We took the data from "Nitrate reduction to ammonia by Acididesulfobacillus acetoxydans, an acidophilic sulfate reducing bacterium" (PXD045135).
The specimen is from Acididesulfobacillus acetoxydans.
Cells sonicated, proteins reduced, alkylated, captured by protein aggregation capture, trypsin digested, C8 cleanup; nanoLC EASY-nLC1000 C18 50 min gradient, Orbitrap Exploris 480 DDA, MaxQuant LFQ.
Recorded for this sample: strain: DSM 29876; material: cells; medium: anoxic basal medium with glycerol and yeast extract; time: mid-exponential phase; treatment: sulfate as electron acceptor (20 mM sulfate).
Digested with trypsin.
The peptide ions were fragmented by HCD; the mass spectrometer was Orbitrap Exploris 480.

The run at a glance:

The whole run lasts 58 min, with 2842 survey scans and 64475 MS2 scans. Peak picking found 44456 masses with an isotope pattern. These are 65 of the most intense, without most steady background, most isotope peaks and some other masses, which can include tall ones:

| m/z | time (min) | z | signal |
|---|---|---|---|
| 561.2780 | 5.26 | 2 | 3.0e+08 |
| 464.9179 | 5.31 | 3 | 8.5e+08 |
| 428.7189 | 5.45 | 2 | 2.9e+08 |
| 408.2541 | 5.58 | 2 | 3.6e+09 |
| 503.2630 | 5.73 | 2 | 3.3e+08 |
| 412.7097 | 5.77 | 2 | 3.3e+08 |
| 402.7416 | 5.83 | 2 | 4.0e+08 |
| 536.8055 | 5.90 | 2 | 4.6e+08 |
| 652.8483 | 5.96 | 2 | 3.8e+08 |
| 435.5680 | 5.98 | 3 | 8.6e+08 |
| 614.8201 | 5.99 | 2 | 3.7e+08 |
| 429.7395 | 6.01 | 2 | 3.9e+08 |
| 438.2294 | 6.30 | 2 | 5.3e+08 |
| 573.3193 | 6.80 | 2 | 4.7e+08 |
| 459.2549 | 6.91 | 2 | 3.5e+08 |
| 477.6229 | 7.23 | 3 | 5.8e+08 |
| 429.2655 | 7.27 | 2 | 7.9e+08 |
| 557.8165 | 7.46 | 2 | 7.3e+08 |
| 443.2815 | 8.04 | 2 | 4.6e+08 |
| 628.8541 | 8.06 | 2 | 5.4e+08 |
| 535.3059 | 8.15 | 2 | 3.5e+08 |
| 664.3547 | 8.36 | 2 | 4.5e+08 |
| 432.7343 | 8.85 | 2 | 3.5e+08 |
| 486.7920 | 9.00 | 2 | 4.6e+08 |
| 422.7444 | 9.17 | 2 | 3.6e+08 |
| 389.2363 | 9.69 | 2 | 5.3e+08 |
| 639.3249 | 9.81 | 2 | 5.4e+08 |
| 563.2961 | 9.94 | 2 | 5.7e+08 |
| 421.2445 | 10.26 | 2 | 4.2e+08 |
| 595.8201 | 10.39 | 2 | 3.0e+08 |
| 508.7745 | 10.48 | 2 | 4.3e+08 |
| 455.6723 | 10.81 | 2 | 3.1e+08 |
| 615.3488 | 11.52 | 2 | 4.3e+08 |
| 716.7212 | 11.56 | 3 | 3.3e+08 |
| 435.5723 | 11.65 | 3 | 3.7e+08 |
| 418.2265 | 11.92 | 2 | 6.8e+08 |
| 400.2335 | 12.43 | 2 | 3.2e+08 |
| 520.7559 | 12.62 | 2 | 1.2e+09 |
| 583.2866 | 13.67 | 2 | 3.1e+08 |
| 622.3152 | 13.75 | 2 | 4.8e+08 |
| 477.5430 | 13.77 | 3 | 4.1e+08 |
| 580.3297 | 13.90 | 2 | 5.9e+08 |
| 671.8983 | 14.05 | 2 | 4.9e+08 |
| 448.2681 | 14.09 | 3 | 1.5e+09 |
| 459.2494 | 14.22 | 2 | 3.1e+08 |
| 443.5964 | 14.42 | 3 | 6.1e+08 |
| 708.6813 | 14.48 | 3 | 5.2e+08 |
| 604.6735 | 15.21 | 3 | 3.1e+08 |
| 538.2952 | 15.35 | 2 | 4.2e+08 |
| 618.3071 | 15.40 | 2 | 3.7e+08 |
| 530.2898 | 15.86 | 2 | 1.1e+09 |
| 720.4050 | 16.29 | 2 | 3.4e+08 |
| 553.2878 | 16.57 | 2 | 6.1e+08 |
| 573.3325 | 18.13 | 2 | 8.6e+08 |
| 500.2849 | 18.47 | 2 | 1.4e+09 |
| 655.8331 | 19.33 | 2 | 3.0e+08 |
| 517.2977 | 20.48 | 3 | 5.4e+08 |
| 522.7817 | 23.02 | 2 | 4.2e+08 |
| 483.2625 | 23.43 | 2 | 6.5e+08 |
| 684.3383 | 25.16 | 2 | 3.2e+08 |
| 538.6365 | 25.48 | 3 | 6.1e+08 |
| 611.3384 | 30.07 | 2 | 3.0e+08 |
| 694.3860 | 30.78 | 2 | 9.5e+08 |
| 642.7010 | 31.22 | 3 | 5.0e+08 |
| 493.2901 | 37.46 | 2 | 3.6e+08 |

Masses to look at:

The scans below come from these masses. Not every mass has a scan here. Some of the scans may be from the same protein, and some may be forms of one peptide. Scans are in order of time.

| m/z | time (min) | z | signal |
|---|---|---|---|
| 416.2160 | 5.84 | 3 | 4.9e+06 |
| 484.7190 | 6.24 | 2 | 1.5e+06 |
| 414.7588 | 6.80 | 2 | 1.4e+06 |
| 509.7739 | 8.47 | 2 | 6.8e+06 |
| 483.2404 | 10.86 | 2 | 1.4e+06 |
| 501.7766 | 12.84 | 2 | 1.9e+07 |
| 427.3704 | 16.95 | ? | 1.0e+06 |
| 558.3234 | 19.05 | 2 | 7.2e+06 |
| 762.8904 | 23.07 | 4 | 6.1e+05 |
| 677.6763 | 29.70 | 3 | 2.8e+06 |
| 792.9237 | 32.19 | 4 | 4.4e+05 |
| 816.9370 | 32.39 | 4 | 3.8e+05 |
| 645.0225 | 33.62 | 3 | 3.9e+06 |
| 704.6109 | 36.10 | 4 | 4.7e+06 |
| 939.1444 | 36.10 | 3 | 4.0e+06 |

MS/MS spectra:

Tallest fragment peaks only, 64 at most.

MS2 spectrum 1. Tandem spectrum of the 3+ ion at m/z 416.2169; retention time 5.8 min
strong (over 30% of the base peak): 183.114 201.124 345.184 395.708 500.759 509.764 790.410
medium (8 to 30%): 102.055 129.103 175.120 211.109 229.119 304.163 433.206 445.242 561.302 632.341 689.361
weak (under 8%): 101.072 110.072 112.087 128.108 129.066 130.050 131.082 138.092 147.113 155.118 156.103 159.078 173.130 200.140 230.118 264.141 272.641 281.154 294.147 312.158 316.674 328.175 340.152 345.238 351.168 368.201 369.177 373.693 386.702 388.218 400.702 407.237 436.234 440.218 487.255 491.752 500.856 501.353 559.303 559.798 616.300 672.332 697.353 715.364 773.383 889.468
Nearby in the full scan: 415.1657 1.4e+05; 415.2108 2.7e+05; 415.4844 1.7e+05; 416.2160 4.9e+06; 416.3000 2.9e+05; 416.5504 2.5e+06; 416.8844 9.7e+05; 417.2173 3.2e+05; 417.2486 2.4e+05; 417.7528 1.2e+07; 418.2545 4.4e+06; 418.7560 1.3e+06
Interpretation: EVEVTGAKEER
Probability correct: 99%
Not ruled out: none close
Fragment annotation:
ion	m/z
GA-CO internal	101.072
a1	102.055
immonium R-NH3	112.087
GA internal	129.066
TG-CO internal	131.082
TG internal	159.078
y1	175.120
AK internal	200.140
a2	201.124
b2-H2O	211.109
b2	229.119
y4-NH3 2+	272.641
y4 2+	281.154
y2	304.163
y5 2+	316.674
b3-H2O	340.152
y6 2+	345.184
y7-H2O 2+	386.702
y7 2+	395.708
y3	433.206
y8-H2O 2+	436.234
y8 2+	445.242
y9-H2O 2+	500.759
y9 2+	509.764
y10 2+	559.303
y4	561.302
y5	632.341
y6-NH3	672.332
y6	689.361
y7-NH3	773.383
y7	790.410

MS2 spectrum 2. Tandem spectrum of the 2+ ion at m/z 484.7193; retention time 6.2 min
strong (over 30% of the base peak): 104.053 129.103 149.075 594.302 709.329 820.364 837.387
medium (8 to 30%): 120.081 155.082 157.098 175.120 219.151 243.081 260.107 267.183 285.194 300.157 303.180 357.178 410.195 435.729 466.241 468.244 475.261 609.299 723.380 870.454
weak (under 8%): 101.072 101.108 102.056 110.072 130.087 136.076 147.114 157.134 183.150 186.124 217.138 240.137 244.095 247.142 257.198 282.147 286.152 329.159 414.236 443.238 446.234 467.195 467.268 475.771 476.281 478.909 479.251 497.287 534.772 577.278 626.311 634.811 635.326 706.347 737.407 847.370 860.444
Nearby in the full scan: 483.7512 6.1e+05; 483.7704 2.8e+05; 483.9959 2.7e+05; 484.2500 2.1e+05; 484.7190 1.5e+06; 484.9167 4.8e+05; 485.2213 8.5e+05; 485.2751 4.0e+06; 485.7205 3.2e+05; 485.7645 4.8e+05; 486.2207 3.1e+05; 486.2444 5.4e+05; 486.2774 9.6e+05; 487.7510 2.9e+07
Interpretation: MQDQYQR
Probability correct: 99%
Not ruled out: none close
Fragment annotation:
ion	m/z
immonium Q	101.072
immonium M	104.053
immonium Y	136.076
y1	175.120
b2-NH3	243.081
QD internal	244.095
b2	260.107
y2-NH3	286.152
y2	303.180
y6-H2O 2+	410.195
y3	466.241
y4-NH3	577.278
y4	594.302
y5	709.329
y6-NH3	820.364
y6	837.387

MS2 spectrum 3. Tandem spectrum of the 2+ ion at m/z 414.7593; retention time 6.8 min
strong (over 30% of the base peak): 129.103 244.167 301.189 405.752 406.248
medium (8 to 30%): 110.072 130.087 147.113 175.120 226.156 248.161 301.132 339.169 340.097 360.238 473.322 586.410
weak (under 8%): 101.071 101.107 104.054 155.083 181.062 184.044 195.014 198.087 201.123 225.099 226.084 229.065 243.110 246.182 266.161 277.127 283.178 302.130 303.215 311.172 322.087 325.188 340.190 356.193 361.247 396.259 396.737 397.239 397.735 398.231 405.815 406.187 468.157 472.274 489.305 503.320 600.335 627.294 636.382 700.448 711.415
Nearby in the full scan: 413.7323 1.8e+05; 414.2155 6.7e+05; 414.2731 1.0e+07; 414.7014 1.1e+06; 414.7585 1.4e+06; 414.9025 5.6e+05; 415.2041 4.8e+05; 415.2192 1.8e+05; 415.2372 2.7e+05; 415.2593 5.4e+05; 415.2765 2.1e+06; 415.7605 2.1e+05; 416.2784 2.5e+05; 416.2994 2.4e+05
Interpretation: QNLLGKR
Probability correct: 65%
Not ruled out: QNIIRGK (25%)
Fragment annotation (top candidate):
ion	m/z
a1	101.071
immonium K	101.107
y1	175.120
b2-H2O	225.099
b2-NH3	226.084
b2	243.110
y2	303.215
b3-NH3	339.169
b3	356.193
y3	360.238
parent-H2O 2+	405.752
parent-NH3 2+	406.248
y4	473.322
y5	586.410
b6-H2O	636.382
y6	700.448

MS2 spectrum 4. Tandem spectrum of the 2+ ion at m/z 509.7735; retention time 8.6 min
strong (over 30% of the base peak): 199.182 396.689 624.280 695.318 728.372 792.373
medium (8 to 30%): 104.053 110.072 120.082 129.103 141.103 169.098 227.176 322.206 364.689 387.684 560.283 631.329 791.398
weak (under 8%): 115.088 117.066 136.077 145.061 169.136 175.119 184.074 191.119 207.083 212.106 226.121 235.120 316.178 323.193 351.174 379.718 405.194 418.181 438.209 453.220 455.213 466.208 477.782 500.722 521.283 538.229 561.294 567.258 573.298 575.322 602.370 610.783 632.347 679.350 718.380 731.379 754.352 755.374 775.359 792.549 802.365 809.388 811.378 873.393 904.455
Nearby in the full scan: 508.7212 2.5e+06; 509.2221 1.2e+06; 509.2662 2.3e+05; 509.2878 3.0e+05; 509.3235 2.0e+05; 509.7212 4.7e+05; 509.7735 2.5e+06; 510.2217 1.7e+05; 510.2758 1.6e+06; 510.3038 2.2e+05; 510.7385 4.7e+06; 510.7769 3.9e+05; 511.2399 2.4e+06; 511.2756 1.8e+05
Interpretation: LIPAGTGM(+15.99)SR
Probability correct: 99%
Not ruled out: none close
Fragment annotation:
ion	m/z
immonium M	104.053
PA-CO internal	141.103
PA internal	169.098
y1	175.119
a2	199.182
PAG internal	226.121
b2	227.176
y8-CH4SO 2+	364.689
y8-H2O 2+	387.684
y8 2+	396.689
y4	466.208
y6-CH4SO	560.283
y5	567.258
y6	624.280
y7	695.318
y8-CH4SO	728.372
y8	792.373

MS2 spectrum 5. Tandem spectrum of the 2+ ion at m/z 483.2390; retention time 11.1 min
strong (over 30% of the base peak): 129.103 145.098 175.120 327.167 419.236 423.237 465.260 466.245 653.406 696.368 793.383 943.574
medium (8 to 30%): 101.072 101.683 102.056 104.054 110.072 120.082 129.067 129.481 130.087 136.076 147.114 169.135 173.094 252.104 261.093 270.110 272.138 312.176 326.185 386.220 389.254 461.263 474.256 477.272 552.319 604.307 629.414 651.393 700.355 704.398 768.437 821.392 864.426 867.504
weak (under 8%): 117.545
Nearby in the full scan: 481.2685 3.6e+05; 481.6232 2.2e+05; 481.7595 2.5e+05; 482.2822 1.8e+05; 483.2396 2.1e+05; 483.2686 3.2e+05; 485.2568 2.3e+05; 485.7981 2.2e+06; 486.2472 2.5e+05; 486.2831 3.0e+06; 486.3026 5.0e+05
Interpretation: TAD(-18.01)SGYLTR
Probability correct: 90%
Not ruled out: none close
Fragment annotation:
ion	m/z
immonium Y	136.076
a2	145.098
b2	173.094
y1	175.120
b3-H2O	252.104
b3	270.110
y3	389.254
y4	552.319
y6	696.368
y7	793.383
y8	864.426

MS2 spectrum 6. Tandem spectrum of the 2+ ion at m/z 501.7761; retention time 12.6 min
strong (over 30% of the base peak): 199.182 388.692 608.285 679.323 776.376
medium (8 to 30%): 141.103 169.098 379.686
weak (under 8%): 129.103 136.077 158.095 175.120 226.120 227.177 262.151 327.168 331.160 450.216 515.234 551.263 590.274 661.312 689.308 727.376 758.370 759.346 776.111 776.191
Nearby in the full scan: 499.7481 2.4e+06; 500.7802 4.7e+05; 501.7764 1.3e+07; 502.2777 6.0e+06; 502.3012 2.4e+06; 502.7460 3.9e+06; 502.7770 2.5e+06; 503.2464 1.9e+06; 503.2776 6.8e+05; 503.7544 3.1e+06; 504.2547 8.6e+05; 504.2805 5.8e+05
Compared with scan 4, this peptide measures about 15.99 Da lighter. Shared peaks include scan 4's b2 and y1. Shifted by that mass: that scan's y4 to 450.216, y5 to 551.263, y6 to 608.285, y7 to 679.323, y8 to 776.376.
Interpretation: LIPAGTGMSR
Probability correct: 99%
Not ruled out: none close
Fragment annotation:
ion	m/z
PA-CO internal	141.103
y1-NH3	158.095
PA internal	169.098
y1	175.120
a2	199.182
PAG internal	226.120
b2	227.177
y2	262.151
PAGT internal	327.168
y7-H2O 2+	331.160
y8-H2O 2+	379.686
y8 2+	388.692
y4	450.216
PAGTGM internal	515.234
y5	551.263
y6-H2O	590.274
y6	608.285
y7-H2O	661.312
y7	679.323
y8-H2O	758.370
y8-NH3	759.346
y8	776.376

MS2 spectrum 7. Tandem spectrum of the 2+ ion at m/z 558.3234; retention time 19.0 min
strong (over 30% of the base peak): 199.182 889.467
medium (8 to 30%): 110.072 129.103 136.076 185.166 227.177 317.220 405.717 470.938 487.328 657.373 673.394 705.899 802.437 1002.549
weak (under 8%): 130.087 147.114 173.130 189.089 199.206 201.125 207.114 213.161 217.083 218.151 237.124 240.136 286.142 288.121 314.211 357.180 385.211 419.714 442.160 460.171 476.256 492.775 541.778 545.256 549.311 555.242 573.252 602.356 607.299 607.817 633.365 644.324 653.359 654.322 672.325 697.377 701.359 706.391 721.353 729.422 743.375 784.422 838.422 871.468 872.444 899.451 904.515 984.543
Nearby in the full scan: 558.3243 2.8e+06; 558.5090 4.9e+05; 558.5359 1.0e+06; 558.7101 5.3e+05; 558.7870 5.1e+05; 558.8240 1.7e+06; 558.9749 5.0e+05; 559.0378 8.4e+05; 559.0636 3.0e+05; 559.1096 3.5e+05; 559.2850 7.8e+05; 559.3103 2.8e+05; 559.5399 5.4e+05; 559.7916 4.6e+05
Interpretation: ILSEADGLVAK
Probability correct: 99%
Not ruled out: none close
Fragment annotation:
ion	m/z
y1-H2O	129.103
y1-NH3	130.087
y1	147.114
LV-CO internal	185.166
SE-CO internal	189.089
a2	199.182
y2-NH3	201.125
LV internal	213.161
SE internal	217.083
y2	218.151
b2	227.177
DGL internal	286.142
SEA internal	288.121
b3	314.211
y3	317.220
ADGL internal	357.180
DGLV internal	385.211
y5	487.328
y10-H2O 2+	492.775
parent-H2O 2+	549.311
y6	602.356
y7	673.394
y8-H2O	784.422
y8	802.437
y9-NH3	872.444
y9	889.467
y10-H2O	984.543
y10	1002.549

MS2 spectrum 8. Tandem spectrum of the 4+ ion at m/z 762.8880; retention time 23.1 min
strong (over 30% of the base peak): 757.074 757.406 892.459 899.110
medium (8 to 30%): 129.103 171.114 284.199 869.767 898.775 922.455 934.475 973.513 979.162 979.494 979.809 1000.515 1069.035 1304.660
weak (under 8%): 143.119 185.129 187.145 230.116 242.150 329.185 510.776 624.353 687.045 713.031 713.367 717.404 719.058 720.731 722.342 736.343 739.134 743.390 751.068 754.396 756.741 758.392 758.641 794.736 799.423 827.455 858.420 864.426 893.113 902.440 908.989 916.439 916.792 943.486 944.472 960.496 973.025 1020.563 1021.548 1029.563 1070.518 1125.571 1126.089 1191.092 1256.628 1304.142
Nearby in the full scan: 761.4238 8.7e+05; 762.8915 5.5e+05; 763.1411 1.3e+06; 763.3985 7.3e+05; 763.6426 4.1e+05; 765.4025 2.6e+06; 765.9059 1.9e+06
Interpretation: IGLASPEMIHNW(+15.99)SYGEVKKPETINYR
Probability correct: 85%
Not ruled out: IGLASPEM(+15.99)IHNWSYGEVKKPETINYR (10%)
Fragment annotation (top candidate):
ion	m/z
a2	143.119
b2	171.114
GLA internal	242.150
b3	284.199
TIN internal	329.185
y8 2+	510.776
y10 2+	624.353
y17 3+	713.031
y17 3+ isotope	713.367
y12 2+	717.404
parent-H2O 4+	758.392
parent-NH3 4+	758.641
b8	799.423
y21 3+	869.767
y7	892.459
y22 3+	898.775
y22 3+ isotope	899.110
y23 3+	922.455
y15-H2O 2+	934.475
y15 2+	943.486
y25 3+	979.162
y25 3+ isotope	979.494
y16 2+	1000.515
y8	1020.563
y17 2+	1069.035
b19-NH3 2+	1070.518
y18 2+	1125.571
y19 2+	1191.092
y21 2+	1304.142

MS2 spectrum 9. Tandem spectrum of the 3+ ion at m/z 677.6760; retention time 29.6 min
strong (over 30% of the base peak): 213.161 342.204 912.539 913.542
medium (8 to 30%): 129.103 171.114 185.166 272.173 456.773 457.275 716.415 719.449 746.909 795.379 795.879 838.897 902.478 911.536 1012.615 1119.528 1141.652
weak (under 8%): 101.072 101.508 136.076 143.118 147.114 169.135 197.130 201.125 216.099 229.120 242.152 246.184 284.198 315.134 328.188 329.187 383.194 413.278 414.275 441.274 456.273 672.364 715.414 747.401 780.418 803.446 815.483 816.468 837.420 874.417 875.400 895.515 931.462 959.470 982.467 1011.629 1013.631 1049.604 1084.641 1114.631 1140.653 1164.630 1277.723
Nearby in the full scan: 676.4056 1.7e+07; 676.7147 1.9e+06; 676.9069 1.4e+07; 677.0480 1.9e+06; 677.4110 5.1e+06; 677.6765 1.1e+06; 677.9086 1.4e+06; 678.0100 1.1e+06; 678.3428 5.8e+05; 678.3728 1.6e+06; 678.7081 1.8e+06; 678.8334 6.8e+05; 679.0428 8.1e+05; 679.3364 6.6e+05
Compared with scan 8, the neutral mass is about 1017.52 Da lighter. Recurring here: scan 8's b2 and b3. Moved by the same mass, divided by the ion's charge: that scan's y21 2+ to 795.379 (y13 2+ here).
Interpretation: IGLASPEMIHNWSYGEVK
Probability correct: 90%
Not ruled out: none close
Fragment annotation:
ion	m/z
y1-H2O	129.103
immonium Y	136.076
a2	143.118
y1	147.114
b2	171.114
y2	246.184
b3	284.198
y13 2+	795.379
y13 2+ isotope	795.879
y14 2+	838.897
y15 2+	874.417
y17 2+	959.470
y8	982.467
y9	1119.528
Looks chimeric with: IVEVPVGEALIGR/2 at m/z 676.40, with b2 213.161, b3 342.204, b4 441.274, y7 715.414, y9 911.536

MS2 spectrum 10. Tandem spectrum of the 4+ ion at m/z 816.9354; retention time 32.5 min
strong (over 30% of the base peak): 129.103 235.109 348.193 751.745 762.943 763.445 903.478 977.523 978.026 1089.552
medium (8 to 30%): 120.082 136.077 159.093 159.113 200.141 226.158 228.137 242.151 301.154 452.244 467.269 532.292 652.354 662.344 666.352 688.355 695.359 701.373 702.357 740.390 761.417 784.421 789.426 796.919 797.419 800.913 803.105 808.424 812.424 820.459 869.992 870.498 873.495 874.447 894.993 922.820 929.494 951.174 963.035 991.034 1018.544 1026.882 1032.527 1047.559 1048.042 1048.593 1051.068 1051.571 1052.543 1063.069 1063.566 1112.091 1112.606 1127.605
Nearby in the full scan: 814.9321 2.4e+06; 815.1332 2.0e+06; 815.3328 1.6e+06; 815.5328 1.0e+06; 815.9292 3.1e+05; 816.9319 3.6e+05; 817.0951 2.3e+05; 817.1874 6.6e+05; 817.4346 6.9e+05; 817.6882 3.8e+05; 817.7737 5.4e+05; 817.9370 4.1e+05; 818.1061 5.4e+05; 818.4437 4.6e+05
Interpretation: NLATGRPVEQGEAVGIIAAQSIGEPGTQLTMR
Probability correct: 60%
Not ruled out: none close
Fragment annotation:
ion	m/z
a2	200.141
b2	228.137
y8 2+	452.244
b13 2+	662.344
b15 2+	740.390
y8	903.478
y9	1032.527
y21-NH3 2+	1063.069
y21-NH3 2+ isotope	1063.566
y10	1089.552

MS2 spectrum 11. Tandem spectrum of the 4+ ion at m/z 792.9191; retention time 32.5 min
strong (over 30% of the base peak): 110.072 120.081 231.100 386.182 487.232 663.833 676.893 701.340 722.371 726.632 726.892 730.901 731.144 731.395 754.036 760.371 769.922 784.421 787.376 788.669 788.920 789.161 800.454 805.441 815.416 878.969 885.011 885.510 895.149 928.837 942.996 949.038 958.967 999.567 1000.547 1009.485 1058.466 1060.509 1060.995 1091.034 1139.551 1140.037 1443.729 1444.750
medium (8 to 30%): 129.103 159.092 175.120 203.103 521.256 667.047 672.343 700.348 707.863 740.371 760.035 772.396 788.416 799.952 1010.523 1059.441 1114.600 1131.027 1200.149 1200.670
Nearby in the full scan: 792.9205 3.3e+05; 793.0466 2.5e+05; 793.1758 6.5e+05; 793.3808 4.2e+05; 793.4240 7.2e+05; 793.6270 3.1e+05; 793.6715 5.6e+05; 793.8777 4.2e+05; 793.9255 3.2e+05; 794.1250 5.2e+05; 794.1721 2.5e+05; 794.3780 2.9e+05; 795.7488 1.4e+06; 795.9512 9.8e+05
Interpretation: TFHTGGVAGDDITQGLPRVEELFEARKPK
Probability correct: 90%
Not ruled out: none close
Fragment annotation:
ion	m/z
immonium H	110.072
immonium F	120.081
y1-H2O	129.103
b3	386.182
b4	487.232
b7	700.348
parent-H2O 4+	788.416
parent-NH3 4+	788.669
parent-NH3 4+ isotope	788.920
y13 2+	799.952
y13 2+ isotope	800.454
y15 2+	885.011
y15 2+ isotope	885.510
y16 2+	949.038
y17 2+	999.567
b11	1058.466
b21 2+	1091.034

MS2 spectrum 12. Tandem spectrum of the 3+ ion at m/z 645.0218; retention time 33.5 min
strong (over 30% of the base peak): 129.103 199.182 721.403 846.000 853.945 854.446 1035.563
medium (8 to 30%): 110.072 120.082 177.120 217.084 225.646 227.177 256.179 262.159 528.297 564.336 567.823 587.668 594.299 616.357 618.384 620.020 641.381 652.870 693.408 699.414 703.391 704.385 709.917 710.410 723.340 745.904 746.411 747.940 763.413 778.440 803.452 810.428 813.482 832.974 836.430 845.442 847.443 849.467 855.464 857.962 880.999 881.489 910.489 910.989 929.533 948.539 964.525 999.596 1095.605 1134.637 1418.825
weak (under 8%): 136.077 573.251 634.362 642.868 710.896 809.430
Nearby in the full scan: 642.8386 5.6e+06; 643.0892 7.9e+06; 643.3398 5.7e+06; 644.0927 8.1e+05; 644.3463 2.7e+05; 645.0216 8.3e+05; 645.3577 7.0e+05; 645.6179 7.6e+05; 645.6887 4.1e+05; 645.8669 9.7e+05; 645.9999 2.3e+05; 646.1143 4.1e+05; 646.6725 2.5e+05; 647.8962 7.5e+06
Against scan 7, this peptide measures about 817.41 Da heavier. Recurring here: that scan's b2. Moved by the same mass: scan 7's y1 to 964.525 (y7 here), y2 to 1035.563 (y8 here), y3 to 1134.637 (y9 here).
Interpretation: ILSEADGLVAKIEQQYR
Probability correct: 99%
Not ruled out: none close
Fragment annotation:
ion	m/z
immonium Y	136.077
a2	199.182
b2	227.177
y9 2+	567.823
y4	594.299
y11 2+	652.870
y5	723.340
y13 2+	745.904
y13 2+ isotope	746.411
y14 2+	810.428
y6	836.430
y15-NH3 2+	845.442
y15 2+	853.945
y15 2+ isotope	854.446
y16 2+	910.489
y16 2+ isotope	910.989
y7	964.525
y8	1035.563
y9	1134.637
Looks chimeric with: RVPPPSSPPSASPLLFVAHLANAPR/4 at m/z 645.37, with b2 256.179, b7 721.403, y7 778.440, y8 849.467, y9 948.539, y10 1095.605, y13 1418.825

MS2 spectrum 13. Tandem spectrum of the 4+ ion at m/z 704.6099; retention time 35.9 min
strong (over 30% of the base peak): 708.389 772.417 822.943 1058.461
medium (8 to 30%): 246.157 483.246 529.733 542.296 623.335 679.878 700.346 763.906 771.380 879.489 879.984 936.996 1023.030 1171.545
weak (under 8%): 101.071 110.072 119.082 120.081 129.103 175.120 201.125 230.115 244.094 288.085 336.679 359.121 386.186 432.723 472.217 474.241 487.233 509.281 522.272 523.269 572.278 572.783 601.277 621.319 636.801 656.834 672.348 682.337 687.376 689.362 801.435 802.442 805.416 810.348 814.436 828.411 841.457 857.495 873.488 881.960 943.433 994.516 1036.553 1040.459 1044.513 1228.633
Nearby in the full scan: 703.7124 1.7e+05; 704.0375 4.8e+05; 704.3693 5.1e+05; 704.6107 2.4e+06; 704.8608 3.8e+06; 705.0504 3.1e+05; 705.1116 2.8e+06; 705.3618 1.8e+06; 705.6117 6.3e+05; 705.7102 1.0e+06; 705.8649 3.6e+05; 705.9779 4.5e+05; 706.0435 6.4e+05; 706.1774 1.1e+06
Compared with scan 11, the neutral mass is about 353.24 Da lighter. The peaks in common include scan 11's b3, b4, b7 and b11. Shifted by that mass, divided by the ion's charge: scan 11's y13 2+ to 623.335 (y10 2+ here), y15 2+ to 708.389 (y12 2+ here), y16 2+ to 772.417 (y13 2+ here), y17 2+ to 822.943 (y14 2+ here).
Interpretation: TFHTGGVAGDDITQGLPRVEELFEAR
Probability correct: 99%
Not ruled out: none close
Fragment annotation:
ion	m/z
immonium Q	101.071
immonium H	110.072
immonium F	120.081
y1	175.120
TQ internal	230.115
AGD internal	244.094
y2	246.157
GDD internal	288.085
AGDD internal	359.121
b3	386.186
b10 2+	472.217
b4	487.233
y4	522.272
b11 2+	529.733
b6	601.277
y10 2+	623.335
b13 2+	636.801
a7	672.348
y11 2+	679.878
b7-H2O	682.337
b7	700.346
y12 2+	708.389
y13-NH3 2+	763.906
b8	771.380
y13 2+	772.417
y14-NH3 2+	814.436
y14 2+	822.943
b9	828.411
y15 2+	879.489
y15 2+ isotope	879.984
y16 2+	936.996
b10	943.433
y17 2+	994.516
y18 2+	1023.030
b11-H2O	1040.459
b11	1058.461
b12	1171.545
y10-NH3	1228.633
Looks chimeric with: DVHRDLQTIYALFPSGPGK/3 at m/z 705.38, with y6 542.296, y7 689.362, y9 873.488, y10 1036.553

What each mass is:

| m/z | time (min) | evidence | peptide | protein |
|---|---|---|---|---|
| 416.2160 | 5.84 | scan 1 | EVEVTGAKEER | rpoC |
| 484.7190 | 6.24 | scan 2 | MQDQYQR | moaA |
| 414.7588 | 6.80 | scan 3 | QNLLGKR (uncertain) | rpoC, if the peptide is right |
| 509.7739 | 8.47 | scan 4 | LIPAGTGM(+15.99)SR | rpoC |
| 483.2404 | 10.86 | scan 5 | TAD(-18.01)SGYLTR | rpoC |
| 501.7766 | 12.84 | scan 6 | LIPAGTGMSR | rpoC |
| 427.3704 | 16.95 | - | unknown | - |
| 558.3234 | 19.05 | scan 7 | ILSEADGLVAK | rpoC |
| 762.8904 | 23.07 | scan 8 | IGLASPEMIHNW(+15.99)SYGEVKKPETINYR (site uncertain) | rpoC |
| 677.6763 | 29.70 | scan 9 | IGLASPEMIHNWSYGEVK | rpoC |
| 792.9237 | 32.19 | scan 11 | TFHTGGVAGDDITQGLPRVEELFEARKPK | rpoC |
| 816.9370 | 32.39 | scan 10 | NLATGRPVEQGEAVGIIAAQSIGEPGTQLTMR (uncertain) | rpoC, if the peptide is right |
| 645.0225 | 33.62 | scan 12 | ILSEADGLVAKIEQQYR | rpoC |
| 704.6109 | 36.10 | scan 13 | TFHTGGVAGDDITQGLPRVEELFEAR | rpoC |
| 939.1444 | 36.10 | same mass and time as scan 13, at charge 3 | TFHTGGVAGDDITQGLPRVEELFEAR | rpoC |

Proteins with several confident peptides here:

- Scans 1, 4, 5, 6, 7, 8, 9, 11, 12 and 13: 9 peptides of DNA-directed RNA polymerase subunit beta' (rpoC, A0A8S0WLQ8). These scans cover residues 12-37, 639-655, 761-769, 904-932, 954-964 and 1135-1144 of its 1156 residues. Scans 3 and 10 may belong here too.